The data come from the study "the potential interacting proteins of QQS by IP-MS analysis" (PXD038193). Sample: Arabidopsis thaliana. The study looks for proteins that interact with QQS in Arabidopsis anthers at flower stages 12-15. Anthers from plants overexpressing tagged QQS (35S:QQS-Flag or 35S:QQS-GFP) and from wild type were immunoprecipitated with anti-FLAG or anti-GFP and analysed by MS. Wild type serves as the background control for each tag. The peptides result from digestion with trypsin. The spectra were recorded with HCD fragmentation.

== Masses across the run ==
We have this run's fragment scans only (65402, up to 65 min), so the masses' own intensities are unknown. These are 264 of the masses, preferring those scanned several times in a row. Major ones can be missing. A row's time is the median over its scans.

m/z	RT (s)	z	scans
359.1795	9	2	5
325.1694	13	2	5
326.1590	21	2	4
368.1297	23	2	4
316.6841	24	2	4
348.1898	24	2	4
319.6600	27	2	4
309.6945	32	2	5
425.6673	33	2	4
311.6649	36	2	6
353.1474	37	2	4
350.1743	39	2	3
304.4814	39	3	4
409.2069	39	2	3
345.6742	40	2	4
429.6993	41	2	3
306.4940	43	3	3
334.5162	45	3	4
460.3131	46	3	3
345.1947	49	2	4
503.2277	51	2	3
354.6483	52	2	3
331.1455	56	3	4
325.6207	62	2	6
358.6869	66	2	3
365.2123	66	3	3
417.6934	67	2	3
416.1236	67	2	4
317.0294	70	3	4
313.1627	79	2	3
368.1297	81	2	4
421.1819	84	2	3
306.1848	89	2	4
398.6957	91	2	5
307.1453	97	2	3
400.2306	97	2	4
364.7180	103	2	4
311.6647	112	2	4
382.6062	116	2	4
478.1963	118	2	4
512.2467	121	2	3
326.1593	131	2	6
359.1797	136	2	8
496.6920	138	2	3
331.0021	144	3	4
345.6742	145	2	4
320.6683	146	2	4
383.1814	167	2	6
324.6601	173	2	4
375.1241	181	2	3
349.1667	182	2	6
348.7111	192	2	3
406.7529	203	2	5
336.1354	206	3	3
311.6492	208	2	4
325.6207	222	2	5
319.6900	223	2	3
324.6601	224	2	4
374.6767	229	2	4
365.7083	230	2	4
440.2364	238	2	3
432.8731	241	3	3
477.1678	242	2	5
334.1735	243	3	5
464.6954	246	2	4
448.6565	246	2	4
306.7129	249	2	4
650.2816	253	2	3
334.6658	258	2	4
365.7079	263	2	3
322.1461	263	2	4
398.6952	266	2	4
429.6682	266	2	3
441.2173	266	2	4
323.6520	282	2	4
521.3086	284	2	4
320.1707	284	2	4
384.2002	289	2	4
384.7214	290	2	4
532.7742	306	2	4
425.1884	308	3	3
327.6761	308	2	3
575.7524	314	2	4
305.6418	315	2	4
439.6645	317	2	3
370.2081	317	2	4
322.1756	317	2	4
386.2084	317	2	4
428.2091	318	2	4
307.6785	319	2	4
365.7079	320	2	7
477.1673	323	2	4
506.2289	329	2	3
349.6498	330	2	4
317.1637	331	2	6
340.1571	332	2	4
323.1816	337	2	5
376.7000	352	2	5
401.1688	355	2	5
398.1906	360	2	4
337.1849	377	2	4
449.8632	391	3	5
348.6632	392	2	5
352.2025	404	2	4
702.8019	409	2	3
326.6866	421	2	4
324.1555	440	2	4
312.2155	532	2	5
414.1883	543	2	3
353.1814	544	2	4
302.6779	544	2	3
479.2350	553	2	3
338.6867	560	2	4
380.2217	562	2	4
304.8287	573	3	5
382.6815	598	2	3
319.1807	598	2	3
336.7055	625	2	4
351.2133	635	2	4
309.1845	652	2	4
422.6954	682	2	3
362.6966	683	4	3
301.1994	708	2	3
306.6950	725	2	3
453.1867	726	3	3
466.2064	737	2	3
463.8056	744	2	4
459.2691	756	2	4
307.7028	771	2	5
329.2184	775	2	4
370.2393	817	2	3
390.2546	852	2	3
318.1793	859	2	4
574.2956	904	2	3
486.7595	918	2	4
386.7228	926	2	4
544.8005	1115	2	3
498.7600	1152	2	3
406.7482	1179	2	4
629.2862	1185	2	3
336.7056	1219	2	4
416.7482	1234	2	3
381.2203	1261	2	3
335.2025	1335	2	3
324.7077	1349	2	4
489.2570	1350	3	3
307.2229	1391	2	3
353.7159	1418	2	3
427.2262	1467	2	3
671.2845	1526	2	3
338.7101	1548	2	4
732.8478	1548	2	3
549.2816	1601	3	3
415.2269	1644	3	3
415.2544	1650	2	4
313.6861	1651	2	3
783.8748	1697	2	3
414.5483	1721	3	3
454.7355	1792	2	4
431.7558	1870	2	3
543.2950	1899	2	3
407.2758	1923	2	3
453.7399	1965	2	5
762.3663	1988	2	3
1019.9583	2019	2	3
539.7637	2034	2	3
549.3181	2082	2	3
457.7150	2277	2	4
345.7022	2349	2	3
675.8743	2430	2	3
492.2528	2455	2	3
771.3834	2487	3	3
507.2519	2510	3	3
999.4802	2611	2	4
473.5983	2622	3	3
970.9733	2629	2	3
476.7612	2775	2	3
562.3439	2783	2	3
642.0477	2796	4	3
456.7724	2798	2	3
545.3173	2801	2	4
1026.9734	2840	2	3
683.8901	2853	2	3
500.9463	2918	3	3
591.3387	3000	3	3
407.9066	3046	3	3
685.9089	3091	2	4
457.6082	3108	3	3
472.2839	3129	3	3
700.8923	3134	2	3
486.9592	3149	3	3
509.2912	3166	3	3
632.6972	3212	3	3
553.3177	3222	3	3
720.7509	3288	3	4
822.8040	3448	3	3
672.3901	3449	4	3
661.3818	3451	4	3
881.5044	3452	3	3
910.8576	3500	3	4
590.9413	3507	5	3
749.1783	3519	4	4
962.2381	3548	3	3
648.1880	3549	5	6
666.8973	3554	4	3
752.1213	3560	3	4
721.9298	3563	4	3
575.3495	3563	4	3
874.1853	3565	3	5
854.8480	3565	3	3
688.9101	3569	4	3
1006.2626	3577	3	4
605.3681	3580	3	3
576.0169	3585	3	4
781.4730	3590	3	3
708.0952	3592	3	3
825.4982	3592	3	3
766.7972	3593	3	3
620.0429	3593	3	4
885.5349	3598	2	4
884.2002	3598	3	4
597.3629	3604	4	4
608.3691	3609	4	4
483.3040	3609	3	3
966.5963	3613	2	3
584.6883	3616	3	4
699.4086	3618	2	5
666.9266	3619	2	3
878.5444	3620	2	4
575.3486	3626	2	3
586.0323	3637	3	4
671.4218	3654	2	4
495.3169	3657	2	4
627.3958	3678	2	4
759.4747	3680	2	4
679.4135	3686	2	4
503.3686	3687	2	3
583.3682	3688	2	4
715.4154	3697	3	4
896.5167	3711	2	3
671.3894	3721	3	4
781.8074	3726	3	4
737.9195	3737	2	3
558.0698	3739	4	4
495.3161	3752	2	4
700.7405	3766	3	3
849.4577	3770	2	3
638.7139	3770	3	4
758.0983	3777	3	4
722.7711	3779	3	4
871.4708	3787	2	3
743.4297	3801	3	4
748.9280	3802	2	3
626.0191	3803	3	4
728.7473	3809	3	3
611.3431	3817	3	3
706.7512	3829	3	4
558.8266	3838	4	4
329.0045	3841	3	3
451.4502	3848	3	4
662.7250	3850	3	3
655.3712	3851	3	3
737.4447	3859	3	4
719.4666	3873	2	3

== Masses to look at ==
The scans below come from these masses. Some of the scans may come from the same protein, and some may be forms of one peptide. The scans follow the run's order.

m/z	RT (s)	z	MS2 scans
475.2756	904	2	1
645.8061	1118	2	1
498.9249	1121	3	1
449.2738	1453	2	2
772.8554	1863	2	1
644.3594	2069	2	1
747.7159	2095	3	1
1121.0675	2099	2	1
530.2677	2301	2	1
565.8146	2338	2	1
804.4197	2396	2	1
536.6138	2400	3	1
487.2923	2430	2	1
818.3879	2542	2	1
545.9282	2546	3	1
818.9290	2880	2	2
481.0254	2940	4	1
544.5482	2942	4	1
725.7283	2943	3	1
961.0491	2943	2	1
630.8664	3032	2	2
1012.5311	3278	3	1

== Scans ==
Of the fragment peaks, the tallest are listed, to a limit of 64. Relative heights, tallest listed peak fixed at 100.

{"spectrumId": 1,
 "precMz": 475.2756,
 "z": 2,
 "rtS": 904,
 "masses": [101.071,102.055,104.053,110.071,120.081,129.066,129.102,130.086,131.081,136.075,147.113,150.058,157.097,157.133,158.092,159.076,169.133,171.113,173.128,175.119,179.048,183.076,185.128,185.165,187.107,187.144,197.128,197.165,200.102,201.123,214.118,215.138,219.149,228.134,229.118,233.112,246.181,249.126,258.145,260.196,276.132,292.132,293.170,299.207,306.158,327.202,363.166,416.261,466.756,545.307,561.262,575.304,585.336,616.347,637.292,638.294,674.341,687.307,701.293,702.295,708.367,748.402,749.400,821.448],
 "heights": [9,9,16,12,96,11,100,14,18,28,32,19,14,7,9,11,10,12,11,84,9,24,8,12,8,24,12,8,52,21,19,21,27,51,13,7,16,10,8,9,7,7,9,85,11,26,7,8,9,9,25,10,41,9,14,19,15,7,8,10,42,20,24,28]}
Fragment annotation: 175.119: y1 +R | 416.261: y4 +LGA | 545.307: y5 +E | 708.367: y6 +Y | 821.448: y7 +L | 158.092: y1-NH3 | 102.055: imm(E) | 136.075: imm(Y)
Call: KLYELGAR - 99%
Source protein: GDSL esterase/lipase LTL1 (LTL1, Q9M8Y5)

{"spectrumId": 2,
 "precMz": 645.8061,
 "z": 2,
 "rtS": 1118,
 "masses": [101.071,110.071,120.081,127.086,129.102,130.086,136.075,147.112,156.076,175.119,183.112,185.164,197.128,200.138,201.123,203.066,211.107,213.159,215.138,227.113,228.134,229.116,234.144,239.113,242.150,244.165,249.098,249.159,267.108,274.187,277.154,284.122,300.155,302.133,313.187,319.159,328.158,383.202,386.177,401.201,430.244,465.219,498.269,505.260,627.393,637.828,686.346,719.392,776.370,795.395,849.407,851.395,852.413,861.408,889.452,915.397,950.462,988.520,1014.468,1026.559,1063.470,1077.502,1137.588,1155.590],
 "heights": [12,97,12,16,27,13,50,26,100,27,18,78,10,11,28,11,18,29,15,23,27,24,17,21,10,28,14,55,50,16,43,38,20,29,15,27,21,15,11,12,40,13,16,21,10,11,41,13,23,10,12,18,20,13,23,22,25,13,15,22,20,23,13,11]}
Fragment annotation: 147.112: y1 +K | 430.244: y3 +PW | 861.408: y8 | 1063.470: y10 +SD | 228.134: b2 +LN | 129.102: y1-H2O | 130.086: y1-NH3 | 211.107: b2-NH3 | 200.138: a2
Call: LNSDGTASDPWK - 90%
Source protein: Protein NRT1/ PTR FAMILY 2.10 (NPF2.10, Q944G5)
Probable co-eluting peptide: IVDNETISVDGK, charge 2, m/z 645.33; its peaks: 213.159: b2 | 319.159: y3 | 505.260: y5 | 719.392: y7 | 1077.502: y10

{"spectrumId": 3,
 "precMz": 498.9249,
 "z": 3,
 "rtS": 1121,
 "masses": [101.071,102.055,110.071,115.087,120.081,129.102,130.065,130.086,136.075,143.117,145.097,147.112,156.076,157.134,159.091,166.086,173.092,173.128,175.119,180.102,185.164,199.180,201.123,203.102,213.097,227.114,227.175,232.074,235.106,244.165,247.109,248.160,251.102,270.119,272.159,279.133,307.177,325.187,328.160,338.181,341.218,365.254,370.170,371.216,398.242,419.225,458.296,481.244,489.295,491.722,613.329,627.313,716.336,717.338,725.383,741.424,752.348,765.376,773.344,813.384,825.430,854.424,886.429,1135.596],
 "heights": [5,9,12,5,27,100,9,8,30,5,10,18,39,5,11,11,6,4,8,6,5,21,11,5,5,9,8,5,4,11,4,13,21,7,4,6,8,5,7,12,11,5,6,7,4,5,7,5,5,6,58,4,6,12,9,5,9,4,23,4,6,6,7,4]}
Fragment annotation: 147.112: y1 +K | 248.160: y2 +T | 725.383: y6 | 854.424: y7 +E | 1135.596: y10 +PAL | 232.074: b2 +AC[Carbamidomethyl] | 129.102: y1-H2O | 130.086: y1-NH3 | 102.055: imm(E) | 136.075: imm(Y)
Call: AC[Carbamidomethyl]KPALESNYITK - 90%
Source protein: 3'-5' exonuclease domain-containing protein / K homology domain-containing protein / KH domain-containing protein (At2g25910, A0A654EXC5)

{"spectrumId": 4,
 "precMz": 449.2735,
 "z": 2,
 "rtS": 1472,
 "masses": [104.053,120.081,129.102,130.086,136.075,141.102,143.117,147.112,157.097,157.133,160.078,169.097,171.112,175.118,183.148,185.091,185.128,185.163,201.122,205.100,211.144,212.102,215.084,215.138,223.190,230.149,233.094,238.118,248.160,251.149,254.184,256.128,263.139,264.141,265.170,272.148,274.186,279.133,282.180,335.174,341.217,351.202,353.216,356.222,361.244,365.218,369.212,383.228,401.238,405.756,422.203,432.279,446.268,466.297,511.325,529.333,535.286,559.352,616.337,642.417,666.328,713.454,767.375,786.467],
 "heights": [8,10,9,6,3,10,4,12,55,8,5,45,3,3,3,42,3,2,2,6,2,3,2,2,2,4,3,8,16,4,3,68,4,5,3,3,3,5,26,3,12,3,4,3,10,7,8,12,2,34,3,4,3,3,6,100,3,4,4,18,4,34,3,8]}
Fragment annotation: 147.112: y1 +K | 248.160: y2 +T | 361.244: y3 +L | 432.279: y4 +A | 529.333: y5 +P | 265.170: y5++ | 642.417: y6 +I | 713.454: y7 +A | 405.756: y8++ +P | 185.091: b2 +SP | 256.128: b3 +A | 369.212: b4 +I | 129.102: y1-H2O | 130.086: y1-NH3 | 230.149: y2-H2O | 511.325: y5-H2O | 238.118: b3-H2O | 351.202: b4-H2O | 157.097: a2 | 341.217: a4 | 141.102: int(PA-CO) | 157.133: int(AI-CO) | 169.097: int(PA) | 183.148: int(IP-CO) | 185.128: int(AI) | 211.144: int(IP) | 215.138: int(LT) | 282.180: int(PAI) | 353.216: int(AIPA) | 383.228: int(PALT)
Call: SPAIPALTK - 99%
Source protein: Serine--glyoxylate aminotransferase (AGT1, Q56YA5)
Probable co-eluting peptide: MTMLSMGK, charge 2, m/z 449.72; its peaks: 233.094: b2 | 335.174: y3 | 422.203: y4 | 535.286: y5 | 666.328: y6 | 767.375: y7

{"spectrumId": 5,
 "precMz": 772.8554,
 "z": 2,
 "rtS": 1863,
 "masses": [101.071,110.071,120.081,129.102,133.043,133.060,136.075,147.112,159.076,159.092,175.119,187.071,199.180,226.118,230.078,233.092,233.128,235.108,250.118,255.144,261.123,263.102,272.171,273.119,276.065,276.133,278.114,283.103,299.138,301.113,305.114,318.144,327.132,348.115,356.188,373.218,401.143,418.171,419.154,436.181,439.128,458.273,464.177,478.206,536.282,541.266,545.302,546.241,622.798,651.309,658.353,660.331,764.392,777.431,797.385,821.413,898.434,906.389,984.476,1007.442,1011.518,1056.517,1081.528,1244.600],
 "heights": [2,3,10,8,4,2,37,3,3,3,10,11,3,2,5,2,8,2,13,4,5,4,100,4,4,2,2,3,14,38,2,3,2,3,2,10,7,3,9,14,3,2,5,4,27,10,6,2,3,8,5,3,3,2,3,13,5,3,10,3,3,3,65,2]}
Fragment annotation: 175.119: y1 +R | 373.218: y3 +PT | 536.282: y4 +Y | 651.309: y5 +D | 764.392: y6 +I | 821.413: y7 +G | 984.476: y8 +Y | 1081.528: y9 +P | 541.266: y9++ | 1244.600: y10 +Y | 622.798: y10++ | 187.071: b2 +AD | 301.113: b3 +N | 464.177: b4 +Y | 356.188: y3-NH3 | 283.103: b3-H2O | 159.076: a2 | 273.119: a3 | 436.181: a4 | 230.078: int(DN) | 233.128: int(YP-CO) | 250.118: int(NY-CO) | 261.123: int(YP) | 278.114: int(NY) | 318.144: int(PYG) | 136.075: imm(Y)
Call: ADNYPYGIDYPTR - 95%
Source protein: GDSL esterase/lipase LTL1 (LTL1, Q9M8Y5)

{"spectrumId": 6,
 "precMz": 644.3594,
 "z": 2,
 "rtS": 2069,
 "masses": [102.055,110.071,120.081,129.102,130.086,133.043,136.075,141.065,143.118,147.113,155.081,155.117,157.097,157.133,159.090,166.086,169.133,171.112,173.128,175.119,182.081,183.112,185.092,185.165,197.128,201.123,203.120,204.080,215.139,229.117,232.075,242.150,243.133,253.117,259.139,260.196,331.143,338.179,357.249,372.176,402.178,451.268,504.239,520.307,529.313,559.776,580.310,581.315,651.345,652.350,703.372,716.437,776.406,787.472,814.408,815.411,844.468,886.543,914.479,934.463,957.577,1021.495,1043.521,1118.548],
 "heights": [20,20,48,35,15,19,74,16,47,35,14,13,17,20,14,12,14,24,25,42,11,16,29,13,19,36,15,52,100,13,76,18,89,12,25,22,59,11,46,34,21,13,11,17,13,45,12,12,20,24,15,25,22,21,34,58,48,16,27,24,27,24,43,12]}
Fragment annotation: 147.113: y1 +K | 260.196: y2 +I | 357.249: y3 +P | 520.307: y4 +Y | 716.437: y6 +PV | 787.472: y7 +A | 886.543: y8 +V | 957.577: y9 +A | 232.075: b2 +C[Carbamidomethyl]A | 331.143: b3 +V | 402.178: b4 +A | 129.102: y1-H2O | 130.086: y1-NH3 | 133.043: a1 | 204.080: a2 | 242.150: int(AVA) | 136.075: imm(Y)
Call: C[Carbamidomethyl]AVAVAPVYPIK - 99%
Source protein: Probable cysteine protease RDL3 (RDL3, Q9LXW3)

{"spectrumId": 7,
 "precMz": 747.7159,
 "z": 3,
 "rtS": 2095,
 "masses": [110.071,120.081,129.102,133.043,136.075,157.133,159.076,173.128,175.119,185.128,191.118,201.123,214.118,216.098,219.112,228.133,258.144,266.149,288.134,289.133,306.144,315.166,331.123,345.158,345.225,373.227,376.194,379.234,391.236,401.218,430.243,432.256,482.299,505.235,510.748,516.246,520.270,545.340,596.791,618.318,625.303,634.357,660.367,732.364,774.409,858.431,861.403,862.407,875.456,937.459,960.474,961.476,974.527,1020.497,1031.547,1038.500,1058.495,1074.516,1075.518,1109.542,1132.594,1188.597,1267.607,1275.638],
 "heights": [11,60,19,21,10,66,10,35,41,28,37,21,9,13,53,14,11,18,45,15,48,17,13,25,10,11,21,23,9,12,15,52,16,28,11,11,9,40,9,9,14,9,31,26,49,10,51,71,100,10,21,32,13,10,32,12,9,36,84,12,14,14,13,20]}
Fragment annotation: 175.119: y1 +R | 345.225: y3 +AV | 432.256: y4 +S | 545.340: y5 +I | 660.367: y6 +D | 774.409: y7 +N | 875.456: y8 +T | 974.527: y9 +V | 1031.547: y10 +G | 1132.594: y11 +T | 185.128: b2 +AI | 345.158: b3 +C[Carbamidomethyl] | 937.459: b8 | 1038.500: b9 +T | 1109.542: b10 +A | 1267.607: b12 +TG | 858.431: y8-NH3 | 1020.497: b9-H2O | 510.748: b9-H2O++ | 596.791: b11-H2O++ | 625.303: b12-H2O++ | 157.133: a2 | 258.144: int(TGV) | 315.166: int(VTN) | 331.123: int(TND) | 110.071: imm(H) | 133.043: imm(C(cam))
Call: AIC[Carbamidomethyl]IVHNETATGVTNDISAVR - 99%
Source protein: Serine--glyoxylate aminotransferase (AGT1, Q56YA5)
Probable co-eluting peptide: FASINVENIESNR, charge 2, m/z 746.88; its peaks: 219.112: b2 | 306.144: b3 | 376.194: y3 | 505.235: y4 | 618.318: y5 | 732.364: y6 | 861.403: y7 | 960.474: y8 | 1074.516: y9

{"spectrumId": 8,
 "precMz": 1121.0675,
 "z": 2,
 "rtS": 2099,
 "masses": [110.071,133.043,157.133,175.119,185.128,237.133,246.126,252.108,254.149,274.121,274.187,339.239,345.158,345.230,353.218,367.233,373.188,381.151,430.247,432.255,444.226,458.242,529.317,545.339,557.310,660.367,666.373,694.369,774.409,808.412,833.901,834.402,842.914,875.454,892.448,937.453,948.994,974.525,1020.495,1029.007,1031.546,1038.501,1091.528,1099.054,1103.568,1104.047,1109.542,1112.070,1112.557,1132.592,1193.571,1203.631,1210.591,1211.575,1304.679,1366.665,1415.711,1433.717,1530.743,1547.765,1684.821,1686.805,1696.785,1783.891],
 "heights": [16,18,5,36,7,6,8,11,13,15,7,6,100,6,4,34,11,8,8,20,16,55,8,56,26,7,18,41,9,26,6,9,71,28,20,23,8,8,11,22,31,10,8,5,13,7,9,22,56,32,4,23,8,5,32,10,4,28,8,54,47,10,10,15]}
The same neutral mass as scan 7, in a different charge state and at about the same time. Recurring here: that scan's y4, y5, y6, y7, y8, y9, y10 and y11.
Fragment annotation: 175.119: y1 +R | 274.187: y2 +V | 432.255: y4 +SA | 545.339: y5 +I | 660.367: y6 +D | 774.409: y7 +N | 875.454: y8 +T | 974.525: y9 +V | 1031.546: y10 +G | 1132.592: y11 +T | 1203.631: y12 +A | 1304.679: y13 +T | 1433.717: y14 +E | 1547.765: y15 +N | 1684.821: y16 +H | 842.914: y16++ | 1783.891: y17 +V | 892.448: y17++ | 948.994: y18++ +I | 1029.007: y19++ +C[Carbamidomethyl] | 185.128: b2 +AI | 345.158: b3 +C[Carbamidomethyl] | 458.242: b4 +I | 557.310: b5 +V | 694.369: b6 +H | 808.412: b7 +N | 937.453: b8 +E | 1038.501: b9 +T | 1109.542: b10 +A | 1210.591: b11 +T | 1366.665: b13 +GV | 1696.785: b16 +TND | 1415.711: y14-H2O | 1530.743: y15-NH3 | 833.901: y16-H2O++ | 834.402: y16-NH3++ | 1020.495: b9-H2O | 1091.528: b10-H2O | 157.133: a2 | 430.247: a4 | 529.317: a5 | 666.373: a6 | 1112.070: parent-H2O++ | 1112.557: parent-NH3++ | 237.133: int(VH) | 246.126: int(IC[Carbamidomethyl]-CO) | 252.108: int(HN) | 274.121: int(IC[Carbamidomethyl]) | 373.188: int(C[Carbamidomethyl]IV) | 381.151: int(HNE) | 110.071: imm(H) | 133.043: imm(C(cam))
Call: AIC[Carbamidomethyl]IVHNETATGVTNDISAVR - 99%
Source protein: Serine--glyoxylate aminotransferase (AGT1, Q56YA5)

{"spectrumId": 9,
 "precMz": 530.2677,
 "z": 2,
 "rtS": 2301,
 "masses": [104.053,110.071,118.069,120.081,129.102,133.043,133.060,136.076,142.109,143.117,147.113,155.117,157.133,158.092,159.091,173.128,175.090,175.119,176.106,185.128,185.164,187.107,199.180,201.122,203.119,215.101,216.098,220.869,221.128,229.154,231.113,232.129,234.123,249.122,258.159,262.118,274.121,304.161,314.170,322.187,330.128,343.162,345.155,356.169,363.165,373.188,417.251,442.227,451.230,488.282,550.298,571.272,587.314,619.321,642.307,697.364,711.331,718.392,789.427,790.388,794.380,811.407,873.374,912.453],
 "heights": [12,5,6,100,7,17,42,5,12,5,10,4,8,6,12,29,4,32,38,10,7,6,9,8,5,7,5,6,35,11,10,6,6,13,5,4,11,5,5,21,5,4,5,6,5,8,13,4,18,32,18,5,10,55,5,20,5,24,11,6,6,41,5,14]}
Fragment annotation: 175.119: y1 +R | 322.187: y2 +F | 451.230: y3 +E | 550.298: y4 +V | 697.364: y5 +F | 811.407: y6 +N | 912.453: y7 +T | 249.122: b2 +FT | 363.165: b3 +N | 158.092: y1-NH3 | 794.380: y6-NH3 | 231.113: b2-H2O | 345.155: b3-H2O | 221.128: a2 | 120.081: imm(F)
Call: FTNFVEFR - 99%
Source protein: AP-2 complex subunit sigma (AP17, Q84WL9)
Probable co-eluting peptide: IAEEAGAC[Carbamidomethyl]AVMALER, charge 3, m/z 530.93; its peaks: 185.128: b2 | 304.161: y2 | 314.170: b3 | 488.282: y4 | 571.272: b6 | 619.321: y5 | 642.307: b7 | 718.392: y6 | 789.427: y7 | 873.374: b9

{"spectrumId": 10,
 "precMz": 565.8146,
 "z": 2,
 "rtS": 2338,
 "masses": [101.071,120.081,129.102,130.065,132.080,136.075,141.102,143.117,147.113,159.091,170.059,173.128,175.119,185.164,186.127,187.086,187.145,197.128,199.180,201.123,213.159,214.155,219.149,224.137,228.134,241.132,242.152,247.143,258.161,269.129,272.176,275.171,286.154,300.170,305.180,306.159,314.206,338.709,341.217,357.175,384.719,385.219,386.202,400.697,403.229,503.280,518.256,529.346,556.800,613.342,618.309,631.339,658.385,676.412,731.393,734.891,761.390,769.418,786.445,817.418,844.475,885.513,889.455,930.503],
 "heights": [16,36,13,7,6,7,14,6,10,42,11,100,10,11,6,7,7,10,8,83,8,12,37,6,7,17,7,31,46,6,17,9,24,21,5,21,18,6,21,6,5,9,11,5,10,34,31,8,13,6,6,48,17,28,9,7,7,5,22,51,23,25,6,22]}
Fragment annotation: 147.113: y1 +K | 275.171: y2 +Q | 403.229: y3 +Q | 518.256: y4 +D | 631.339: y5 +I | 817.418: y6 +W | 930.503: y7 +L | 201.123: b2 +SL | 314.206: b3 +L | 129.102: y1-H2O | 385.219: y3-H2O | 386.202: y3-NH3 | 400.697: y6-NH3++ | 173.128: a2 | 272.176: int(LW-CO) | 300.170: int(LW) | 357.175: int(IDQ) | 101.071: imm(Q) | 159.091: imm(W)
Call: SLLWIDQQK - 99%
Source protein: Serine--glyoxylate aminotransferase (AGT1, Q56YA5)

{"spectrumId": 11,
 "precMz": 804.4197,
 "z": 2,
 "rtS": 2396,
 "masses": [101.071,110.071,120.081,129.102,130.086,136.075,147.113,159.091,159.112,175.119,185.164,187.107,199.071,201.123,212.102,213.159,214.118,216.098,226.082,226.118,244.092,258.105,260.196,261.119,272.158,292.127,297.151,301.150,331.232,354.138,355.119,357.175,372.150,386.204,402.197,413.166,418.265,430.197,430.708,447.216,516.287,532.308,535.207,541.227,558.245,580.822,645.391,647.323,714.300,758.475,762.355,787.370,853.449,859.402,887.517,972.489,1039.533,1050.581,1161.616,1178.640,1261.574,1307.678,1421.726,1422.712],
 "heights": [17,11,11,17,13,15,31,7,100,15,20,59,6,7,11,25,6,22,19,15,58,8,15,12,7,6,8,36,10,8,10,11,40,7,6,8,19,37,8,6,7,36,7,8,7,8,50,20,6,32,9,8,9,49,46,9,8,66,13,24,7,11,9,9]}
Fragment annotation: 147.113: y1 +K | 260.196: y2 +I | 331.232: y3 +A | 418.265: y4 +S | 532.308: y5 +N | 645.391: y6 +L | 758.475: y7 +I | 887.517: y8 +E | 1050.581: y9 +Y | 1178.640: y10 +Q | 1307.678: y11 +E | 1421.726: y12 +N | 187.107: b2 +SV | 301.150: b3 +N | 558.245: b5 +EQ | 129.102: y1-H2O | 130.086: y1-NH3 | 1161.616: y10-NH3 | 580.822: y10-H2O++ | 413.166: b4-NH3 | 541.227: b5-NH3 | 159.112: a2 | 214.118: int(VN) | 216.098: int(NE-CO) | 226.082: int(NE-H2O) | 244.092: int(NE) | 272.158: int(SAI) | 292.127: int(QY) | 354.138: int(NEQ-H2O) | 372.150: int(NEQ) | 386.204: int(LNSA) | 101.071: imm(Q) | 136.075: imm(Y)
Call: SVNEQYEILNSAIK - 99%
Source protein: Glycerol-3-phosphate acyltransferase, chloroplastic (ATS1, Q43307)

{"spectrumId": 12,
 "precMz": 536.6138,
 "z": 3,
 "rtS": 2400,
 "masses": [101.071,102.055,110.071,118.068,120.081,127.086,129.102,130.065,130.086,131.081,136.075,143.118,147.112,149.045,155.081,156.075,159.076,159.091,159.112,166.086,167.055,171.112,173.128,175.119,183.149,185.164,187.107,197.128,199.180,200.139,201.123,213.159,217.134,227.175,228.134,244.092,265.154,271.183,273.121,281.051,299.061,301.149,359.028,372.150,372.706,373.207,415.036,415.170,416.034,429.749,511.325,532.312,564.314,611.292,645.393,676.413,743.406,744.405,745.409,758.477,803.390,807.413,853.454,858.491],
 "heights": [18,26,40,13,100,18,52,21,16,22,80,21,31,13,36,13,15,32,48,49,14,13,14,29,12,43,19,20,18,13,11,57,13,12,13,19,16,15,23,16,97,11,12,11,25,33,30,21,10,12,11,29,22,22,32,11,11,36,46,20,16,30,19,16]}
The same neutral mass as scan 11, in a different charge state and at about the same time. Shared peaks include scan 11's b2, b3, y1, y5, y6 and y7.
Fragment annotation: 147.112: y1 +K | 532.312: y5 | 645.393: y6 +L | 758.477: y7 +I | 187.107: b2 +SV | 301.149: b3 +N | 129.102: y1-H2O | 130.086: y1-NH3 | 201.123: y4-NH3++ | 159.112: a2 | 101.071: imm(Q) | 102.055: imm(E) | 136.075: imm(Y)
Call: SVNEQYEILNSAIK - 90%
Source protein: Glycerol-3-phosphate acyltransferase, chloroplastic (ATS1, Q43307)

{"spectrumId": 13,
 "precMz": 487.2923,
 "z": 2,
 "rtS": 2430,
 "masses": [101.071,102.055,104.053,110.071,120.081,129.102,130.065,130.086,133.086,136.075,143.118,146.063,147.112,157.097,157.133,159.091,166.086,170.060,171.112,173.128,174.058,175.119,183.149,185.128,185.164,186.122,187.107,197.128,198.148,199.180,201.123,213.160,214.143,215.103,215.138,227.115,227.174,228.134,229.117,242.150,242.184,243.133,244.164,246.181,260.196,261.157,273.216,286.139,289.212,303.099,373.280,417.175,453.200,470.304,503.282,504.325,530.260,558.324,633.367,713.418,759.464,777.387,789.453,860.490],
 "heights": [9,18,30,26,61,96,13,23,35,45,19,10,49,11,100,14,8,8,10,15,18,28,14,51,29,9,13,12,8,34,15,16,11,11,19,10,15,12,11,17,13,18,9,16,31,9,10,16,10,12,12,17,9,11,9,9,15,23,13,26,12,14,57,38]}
Fragment annotation: 147.112: y1 +K | 260.196: y2 +L | 373.280: y3 +I | 504.325: y4 +M | 633.367: y5 +E | 789.453: y7 +GV | 860.490: y8 +A | 185.128: b2 +LA | 242.150: b3 +G | 129.102: y1-H2O | 130.086: y1-NH3 | 242.184: y2-H2O | 157.133: a2 | 228.134: int(AGV) | 286.139: int(GVE) | 102.055: imm(E) | 104.053: imm(M)
Call: LAGVEMILK - 99%
Source protein: Serine--glyoxylate aminotransferase (AGT1, Q56YA5)

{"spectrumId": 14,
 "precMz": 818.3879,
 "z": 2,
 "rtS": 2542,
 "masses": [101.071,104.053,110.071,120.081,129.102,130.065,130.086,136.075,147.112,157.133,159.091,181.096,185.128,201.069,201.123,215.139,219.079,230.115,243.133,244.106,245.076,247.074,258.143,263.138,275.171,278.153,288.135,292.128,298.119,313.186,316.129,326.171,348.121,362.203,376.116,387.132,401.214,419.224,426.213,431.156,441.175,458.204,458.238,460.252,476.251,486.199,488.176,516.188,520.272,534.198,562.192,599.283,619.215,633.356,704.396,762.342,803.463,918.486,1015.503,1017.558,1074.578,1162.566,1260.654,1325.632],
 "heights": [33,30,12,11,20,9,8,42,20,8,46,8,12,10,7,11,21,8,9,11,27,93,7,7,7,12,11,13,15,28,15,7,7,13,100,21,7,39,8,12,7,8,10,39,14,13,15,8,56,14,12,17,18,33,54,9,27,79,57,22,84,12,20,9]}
Fragment annotation: 147.112: y1 +K | 275.171: y2 +Q | 362.203: y3 +S | 419.224: y4 +G | 520.272: y5 +T | 633.356: y6 +L | 704.396: y7 +A | 803.463: y8 +V | 918.486: y9 +D | 1017.558: y10 +V | 1074.578: y11 +G | 1260.654: y12 +W | 247.074: b2 +MD | 376.116: b3 +E | 562.192: b4 +W | 619.215: b5 +G | 129.102: y1-H2O | 130.086: y1-NH3 | 258.143: y2-NH3 | 401.214: y4-H2O | 219.079: a2 | 348.121: a3 | 534.198: a4 | 157.133: int(AL-CO) | 185.128: int(AL) | 215.139: int(LT) | 244.106: int(WG) | 245.076: int(DE) | 288.135: int(EW-CO) | 298.119: int(EW-H2O) | 316.129: int(EW) | 431.156: int(DEW) | 458.204: int(WGVD) | 488.176: int(DEWG) | 101.071: imm(Q) | 104.053: imm(M) | 159.091: imm(W)
Call: MDEWGVDVALTGSQK - 99%
Source protein: Serine--glyoxylate aminotransferase (AGT1, Q56YA5)

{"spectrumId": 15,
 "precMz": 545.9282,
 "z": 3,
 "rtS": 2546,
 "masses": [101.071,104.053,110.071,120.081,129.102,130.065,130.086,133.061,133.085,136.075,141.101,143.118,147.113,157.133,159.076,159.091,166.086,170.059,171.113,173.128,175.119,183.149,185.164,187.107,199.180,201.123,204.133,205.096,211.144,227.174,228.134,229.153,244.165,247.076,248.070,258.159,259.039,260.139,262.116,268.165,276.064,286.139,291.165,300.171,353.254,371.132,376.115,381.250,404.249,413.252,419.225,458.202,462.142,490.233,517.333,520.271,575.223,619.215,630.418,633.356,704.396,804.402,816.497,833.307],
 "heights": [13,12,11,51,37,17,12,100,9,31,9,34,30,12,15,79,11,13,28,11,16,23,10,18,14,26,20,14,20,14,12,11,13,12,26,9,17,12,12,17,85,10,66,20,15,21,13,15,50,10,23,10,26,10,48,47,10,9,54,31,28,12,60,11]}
Same neutral mass as scan 14, at another charge and at about the same time. The peaks in common include that scan's b2, b3, b5, y1, y4, y5, y6 and y7.
Fragment annotation: 147.113: y1 +K | 419.225: y4 +GSQ | 520.271: y5 +T | 633.356: y6 +L | 704.396: y7 +A | 247.076: b2 +MD | 376.115: b3 +E | 619.215: b5 +WG | 833.307: b7 +VD | 129.102: y1-H2O | 130.086: y1-NH3 | 286.139: int(DVA) | 458.202: int(WGVD) | 101.071: imm(Q) | 104.053: imm(M) | 159.091: imm(W)
Call: MDEWGVDVALTGSQK - 99%
Source protein: Serine--glyoxylate aminotransferase (AGT1, Q56YA5)
Probable co-eluting peptide: DC[Carbamidomethyl]WLIISGK, charge 2, m/z 546.28; its peaks: 204.133: y2 | 276.064: b2 | 291.165: y3 | 404.249: y4 | 462.142: b3 | 517.333: y5 | 575.223: b4 | 630.418: y6 | 816.497: y7

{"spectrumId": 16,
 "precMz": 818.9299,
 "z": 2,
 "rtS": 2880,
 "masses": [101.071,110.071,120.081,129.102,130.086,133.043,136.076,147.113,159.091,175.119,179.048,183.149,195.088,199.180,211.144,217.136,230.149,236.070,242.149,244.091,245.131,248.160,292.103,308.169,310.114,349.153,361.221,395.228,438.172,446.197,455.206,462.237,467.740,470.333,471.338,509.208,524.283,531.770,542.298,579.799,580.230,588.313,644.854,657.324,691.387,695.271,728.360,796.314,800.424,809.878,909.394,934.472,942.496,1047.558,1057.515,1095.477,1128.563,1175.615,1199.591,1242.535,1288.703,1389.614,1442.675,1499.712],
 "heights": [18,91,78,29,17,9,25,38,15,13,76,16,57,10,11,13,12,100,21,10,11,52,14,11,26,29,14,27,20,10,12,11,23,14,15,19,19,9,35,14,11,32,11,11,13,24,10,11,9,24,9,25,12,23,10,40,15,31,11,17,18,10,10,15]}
Fragment annotation: 179.048: y1 +C[Carbamidomethyl] | 236.070: y2 +G | 349.153: y3 +L | 462.237: y4 +L | 308.169: b3 +IGH | 691.387: b7 | 934.472: b9 +NE | 467.740: b9++ | 1047.558: b10 +L | 524.283: b10++ | 1175.615: b11 +Q | 588.313: b11++ | 1288.703: b12 +L | 644.854: b12++ | 579.799: b11-NH3++ | 101.071: imm(Q) | 110.071: imm(H) | 133.043: imm(C(cam))
Call: IGHLGNVNELQLLGC[Carbamidomethyl] - 99%
Source protein: Serine--glyoxylate aminotransferase (AGT1, Q56YA5)

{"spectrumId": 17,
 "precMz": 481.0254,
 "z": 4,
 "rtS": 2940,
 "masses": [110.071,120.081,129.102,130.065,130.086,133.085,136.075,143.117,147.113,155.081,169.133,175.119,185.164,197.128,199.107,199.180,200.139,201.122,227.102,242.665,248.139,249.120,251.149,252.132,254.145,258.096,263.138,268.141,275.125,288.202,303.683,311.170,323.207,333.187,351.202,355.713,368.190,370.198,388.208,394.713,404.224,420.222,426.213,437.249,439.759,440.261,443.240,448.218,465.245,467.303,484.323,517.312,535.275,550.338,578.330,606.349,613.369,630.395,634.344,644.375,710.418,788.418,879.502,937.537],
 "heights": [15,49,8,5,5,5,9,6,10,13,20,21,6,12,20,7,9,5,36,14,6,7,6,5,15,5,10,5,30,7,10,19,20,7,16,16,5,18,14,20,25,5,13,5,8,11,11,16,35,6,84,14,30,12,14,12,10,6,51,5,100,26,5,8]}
Fragment annotation: 175.119: y1 +R | 288.202: y2 +I | 484.323: y4 +PV | 242.665: y4++ | 613.369: y5 +E | 710.418: y6 +P | 355.713: y6++ | 937.537: y8 +NI | 644.375: y12++ | 275.125: b2 +HH | 388.208: b3 +L | 535.275: b4 +F | 268.141: b4++ | 634.344: b5 +V | 788.418: b7 +PG | 394.713: b7++ | 443.240: b8++ +P | 370.198: b3-H2O | 606.349: a5 | 155.081: int(PG) | 169.133: int(VP-CO) | 197.128: int(VP) | 199.107: int(PE-CO) | 227.102: int(PE) | 251.149: int(HL) | 252.132: int(PGP) | 311.170: int(PVN) | 351.202: int(VPGP) | 368.190: int(GPVN) | 465.245: int(PGPVN) | 578.330: int(PGPVNI) | 110.071: imm(H) | 120.081: imm(F)
Call: HHLFVPGPVNIPEPVIR - 99%
Source protein: Serine--glyoxylate aminotransferase (AGT1, Q56YA5)

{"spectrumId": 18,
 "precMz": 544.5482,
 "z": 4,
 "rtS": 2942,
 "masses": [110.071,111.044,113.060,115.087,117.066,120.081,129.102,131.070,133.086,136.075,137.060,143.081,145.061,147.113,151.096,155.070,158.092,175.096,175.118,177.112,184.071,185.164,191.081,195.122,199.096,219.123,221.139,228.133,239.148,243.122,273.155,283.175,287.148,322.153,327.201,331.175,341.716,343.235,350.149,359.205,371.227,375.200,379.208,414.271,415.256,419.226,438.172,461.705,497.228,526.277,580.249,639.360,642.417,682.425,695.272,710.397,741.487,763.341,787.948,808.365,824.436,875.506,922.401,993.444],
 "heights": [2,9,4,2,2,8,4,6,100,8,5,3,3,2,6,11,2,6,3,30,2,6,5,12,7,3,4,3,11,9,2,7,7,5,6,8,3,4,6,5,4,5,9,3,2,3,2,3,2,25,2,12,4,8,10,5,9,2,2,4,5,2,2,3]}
Fragment annotation: 175.118: y1 +R | 359.205: y3 +PS | 682.425: y6 +PLI | 341.716: y6++ | 787.948: y13++ | 145.061: b2 +GS | 158.092: y1-NH3 | 228.133: y4-NH3++ | 184.071: b3-H2O | 117.066: a2 | 110.071: imm(H) | 136.075: imm(Y)
Call: GSGVAAASTYLQHHIPLIPSR - 40%
Source protein: Serine--glyoxylate aminotransferase (AGT1, Q56YA5), if the peptide is right

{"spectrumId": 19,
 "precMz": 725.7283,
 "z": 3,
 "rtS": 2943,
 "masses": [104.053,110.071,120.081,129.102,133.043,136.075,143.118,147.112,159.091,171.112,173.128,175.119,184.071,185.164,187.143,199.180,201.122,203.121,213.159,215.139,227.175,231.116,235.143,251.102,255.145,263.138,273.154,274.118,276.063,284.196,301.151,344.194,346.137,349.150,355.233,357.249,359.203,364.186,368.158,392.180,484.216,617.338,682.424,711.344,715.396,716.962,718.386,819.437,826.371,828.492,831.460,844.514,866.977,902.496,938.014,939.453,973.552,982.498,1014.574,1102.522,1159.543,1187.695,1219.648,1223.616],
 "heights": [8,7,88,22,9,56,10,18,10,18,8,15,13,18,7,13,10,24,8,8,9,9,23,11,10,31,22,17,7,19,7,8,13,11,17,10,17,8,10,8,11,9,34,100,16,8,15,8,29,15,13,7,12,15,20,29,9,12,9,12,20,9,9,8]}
Fragment annotation: 175.119: y1 +R | 359.203: y3 +PS | 682.424: y6 +PLI | 831.460: y14++ | 866.977: y15++ +A | 902.496: y16++ +A | 938.014: y17++ +A | 301.151: b4 | 184.071: b3-H2O | 273.154: a4 | 110.071: imm(H) | 136.075: imm(Y)
Call: GSGVAAASTYLQHHIPLIPSR - 90%
Source protein: Serine--glyoxylate aminotransferase (AGT1, Q56YA5)

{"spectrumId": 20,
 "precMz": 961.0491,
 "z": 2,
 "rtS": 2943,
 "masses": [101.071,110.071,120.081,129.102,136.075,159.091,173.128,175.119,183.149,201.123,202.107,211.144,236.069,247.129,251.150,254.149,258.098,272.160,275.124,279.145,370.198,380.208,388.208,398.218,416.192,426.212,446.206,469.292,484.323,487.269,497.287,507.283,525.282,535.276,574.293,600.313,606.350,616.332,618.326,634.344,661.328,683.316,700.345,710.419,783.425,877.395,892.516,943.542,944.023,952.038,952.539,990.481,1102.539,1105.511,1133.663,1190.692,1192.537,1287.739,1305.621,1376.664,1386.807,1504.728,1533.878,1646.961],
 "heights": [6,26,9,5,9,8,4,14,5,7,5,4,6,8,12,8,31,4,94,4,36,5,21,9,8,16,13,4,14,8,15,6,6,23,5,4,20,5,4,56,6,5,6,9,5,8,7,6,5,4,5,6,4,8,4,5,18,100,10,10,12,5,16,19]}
Same neutral mass as scan 17, in a different charge state and at about the same time. Shared peaks include that scan's b2, b3, b4, b5, y1, y4 and y6.
Fragment annotation: 175.119: y1 +R | 484.323: y4 +PVI | 710.419: y6 +PE | 1133.663: y10 | 1190.692: y11 +G | 1287.739: y12 +P | 1386.807: y13 +V | 1533.878: y14 +F | 1646.961: y15 +L | 892.516: y16++ +H | 275.124: b2 +HH | 388.208: b3 +L | 535.276: b4 +F | 634.344: b5 +V | 370.198: b3-H2O | 616.332: b5-H2O | 247.129: a2 | 507.283: a4 | 606.350: a5 | 952.038: parent-H2O++ | 183.149: int(IP-CO) | 211.144: int(IP) | 251.150: int(HL) | 254.149: int(VPG) | 398.218: int(HLF) | 497.287: int(HLFV) | 110.071: imm(H) | 120.081: imm(F) | 952.539: parent-H2O++ M+1
Call: HHLFVPGPVNIPEPVIR - 99%
Source protein: Serine--glyoxylate aminotransferase (AGT1, Q56YA5)

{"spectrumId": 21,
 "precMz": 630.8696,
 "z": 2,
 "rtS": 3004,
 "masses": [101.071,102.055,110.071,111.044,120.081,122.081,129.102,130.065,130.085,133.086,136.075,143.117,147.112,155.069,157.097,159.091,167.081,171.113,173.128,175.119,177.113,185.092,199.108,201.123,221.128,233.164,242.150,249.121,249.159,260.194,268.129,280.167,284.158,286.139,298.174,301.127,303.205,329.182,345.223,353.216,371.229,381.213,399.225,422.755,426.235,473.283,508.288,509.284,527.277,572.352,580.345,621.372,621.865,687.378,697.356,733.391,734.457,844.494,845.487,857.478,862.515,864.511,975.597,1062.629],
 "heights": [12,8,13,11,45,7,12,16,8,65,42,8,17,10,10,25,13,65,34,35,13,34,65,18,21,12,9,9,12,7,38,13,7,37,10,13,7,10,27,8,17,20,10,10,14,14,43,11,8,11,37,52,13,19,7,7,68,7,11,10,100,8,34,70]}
Fragment annotation: 175.119: y1 +R | 345.223: y3 +GL | 508.288: y4 +Y | 621.372: y5 +L | 734.457: y6 +L | 862.515: y7 +Q | 975.597: y8 +I | 1062.629: y9 +S | 580.345: y10++ +P | 199.108: b2 +TP | 286.139: b3 +S | 399.225: b4 +I | 527.277: b5 +Q | 845.487: y7-NH3 | 268.129: b3-H2O | 381.213: b4-H2O | 171.113: a2 | 371.229: a4 | 621.865: parent-H2O++ | 157.097: int(PS-CO) | 167.081: int(PS-H2O) | 173.128: int(SI-CO) | 185.092: int(PS) | 201.123: int(SI) | 242.150: int(IQ) | 280.167: int(PSI-H2O) | 298.174: int(PSI) | 329.182: int(SIQ) | 426.235: int(PSIQ) | 101.071: imm(Q) | 136.075: imm(Y)
Call: TPSIQLLYGLR - 99%
Source protein: Serine--glyoxylate aminotransferase (AGT1, Q56YA5)

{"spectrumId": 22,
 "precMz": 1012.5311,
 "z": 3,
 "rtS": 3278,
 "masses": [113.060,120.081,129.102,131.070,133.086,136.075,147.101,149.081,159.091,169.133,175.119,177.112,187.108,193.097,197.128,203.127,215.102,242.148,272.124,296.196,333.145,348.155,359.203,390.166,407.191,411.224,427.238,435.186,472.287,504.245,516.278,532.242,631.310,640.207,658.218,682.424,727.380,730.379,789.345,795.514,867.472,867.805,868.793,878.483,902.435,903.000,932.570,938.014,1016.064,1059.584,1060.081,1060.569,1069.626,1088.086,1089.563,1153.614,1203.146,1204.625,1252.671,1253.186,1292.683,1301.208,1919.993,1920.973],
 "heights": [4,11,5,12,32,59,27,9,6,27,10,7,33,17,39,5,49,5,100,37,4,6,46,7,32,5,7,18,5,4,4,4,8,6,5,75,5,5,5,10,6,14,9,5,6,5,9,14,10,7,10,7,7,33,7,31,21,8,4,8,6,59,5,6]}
Against scan 19, this peptide measures about 860.41 Da heavier. Shared peaks include that scan's y1, y3, y6 and y17++.
Fragment annotation: 175.119: y1 +R | 359.203: y3 +PS | 472.287: y4 +I | 682.424: y6 +PL | 795.514: y7 +I | 932.570: y8 +H | 1069.626: y9 +H | 938.014: y17++ | 1016.064: y19++ +GV | 1059.584: y20++ +S | 1088.086: y21++ +G | 1153.614: y22++ +M | 1203.146: y23++ +V | 1252.671: y24++ +V | 1301.208: y25++ +P | 215.102: b2 +DV | 272.124: b3 +G | 435.186: b4 +Y | 532.242: b5 +P | 631.310: b6 +V | 730.379: b7 +V | 1292.683: y25-NH3++ | 187.108: a2 | 407.191: a4 | 504.245: a5 | 169.133: int(PV-CO) | 197.128: int(PV) | 242.148: int(LQ) | 296.196: int(PVV) | 427.238: int(PVVM) | 136.075: imm(Y) | 1060.081: y20++ M+1
Call: DVGYPVVMGSGVAAASTYLQHHIPLIPSR - 99%
Source protein: Serine--glyoxylate aminotransferase (AGT1, Q56YA5)

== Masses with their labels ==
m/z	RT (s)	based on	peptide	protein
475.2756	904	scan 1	KLYELGAR	LTL1
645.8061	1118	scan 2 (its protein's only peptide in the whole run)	LNSDGTASDPWK	NPF2.10 (rests on one peptide)
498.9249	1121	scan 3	AC[Carbamidomethyl]KPALESNYITK	3'-5' exonuclease domain-containing protein / K homology domain-containing protein / KH domain-containing protein (A0A654EXC5)
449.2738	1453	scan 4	SPAIPALTK	AGT1
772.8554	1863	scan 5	ADNYPYGIDYPTR	LTL1
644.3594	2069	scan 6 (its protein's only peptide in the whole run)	C[Carbamidomethyl]AVAVAPVYPIK	RDL3 (rests on one peptide)
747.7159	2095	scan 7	AIC[Carbamidomethyl]IVHNETATGVTNDISAVR	AGT1
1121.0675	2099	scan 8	AIC[Carbamidomethyl]IVHNETATGVTNDISAVR	AGT1
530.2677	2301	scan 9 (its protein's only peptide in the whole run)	FTNFVEFR	AP17 (rests on one peptide)
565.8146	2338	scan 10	SLLWIDQQK	AGT1
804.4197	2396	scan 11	SVNEQYEILNSAIK	ATS1
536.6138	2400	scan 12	SVNEQYEILNSAIK	ATS1
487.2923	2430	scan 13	LAGVEMILK	AGT1
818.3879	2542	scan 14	MDEWGVDVALTGSQK	AGT1
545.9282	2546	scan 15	MDEWGVDVALTGSQK	AGT1
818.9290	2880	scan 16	IGHLGNVNELQLLGC[Carbamidomethyl]	AGT1
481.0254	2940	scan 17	HHLFVPGPVNIPEPVIR	AGT1
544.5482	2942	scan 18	GSGVAAASTYLQHHIPLIPSR (only a guess)	AGT1, if the peptide is right
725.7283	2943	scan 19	GSGVAAASTYLQHHIPLIPSR	AGT1
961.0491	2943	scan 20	HHLFVPGPVNIPEPVIR	AGT1
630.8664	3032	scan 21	TPSIQLLYGLR	AGT1
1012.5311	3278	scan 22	DVGYPVVMGSGVAAASTYLQHHIPLIPSR	AGT1

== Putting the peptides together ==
- Scans 1 and 5: 2 peptides of GDSL esterase/lipase LTL1 (LTL1, Q9M8Y5). These scans cover residues 52-64 and 205-212 of its 366 residues.
- Scans 4, 7, 8, 10, 13, 14, 15, 16, 17, 19, 20, 21 and 22: 10 peptides of Serine--glyoxylate aminotransferase (AGT1, Q56YA5). These scans cover residues 10-26, 37-45, 96-104, 140-160, 187-201, 250-260 and 348-400 of its 401 residues. Scan 18 may belong here too.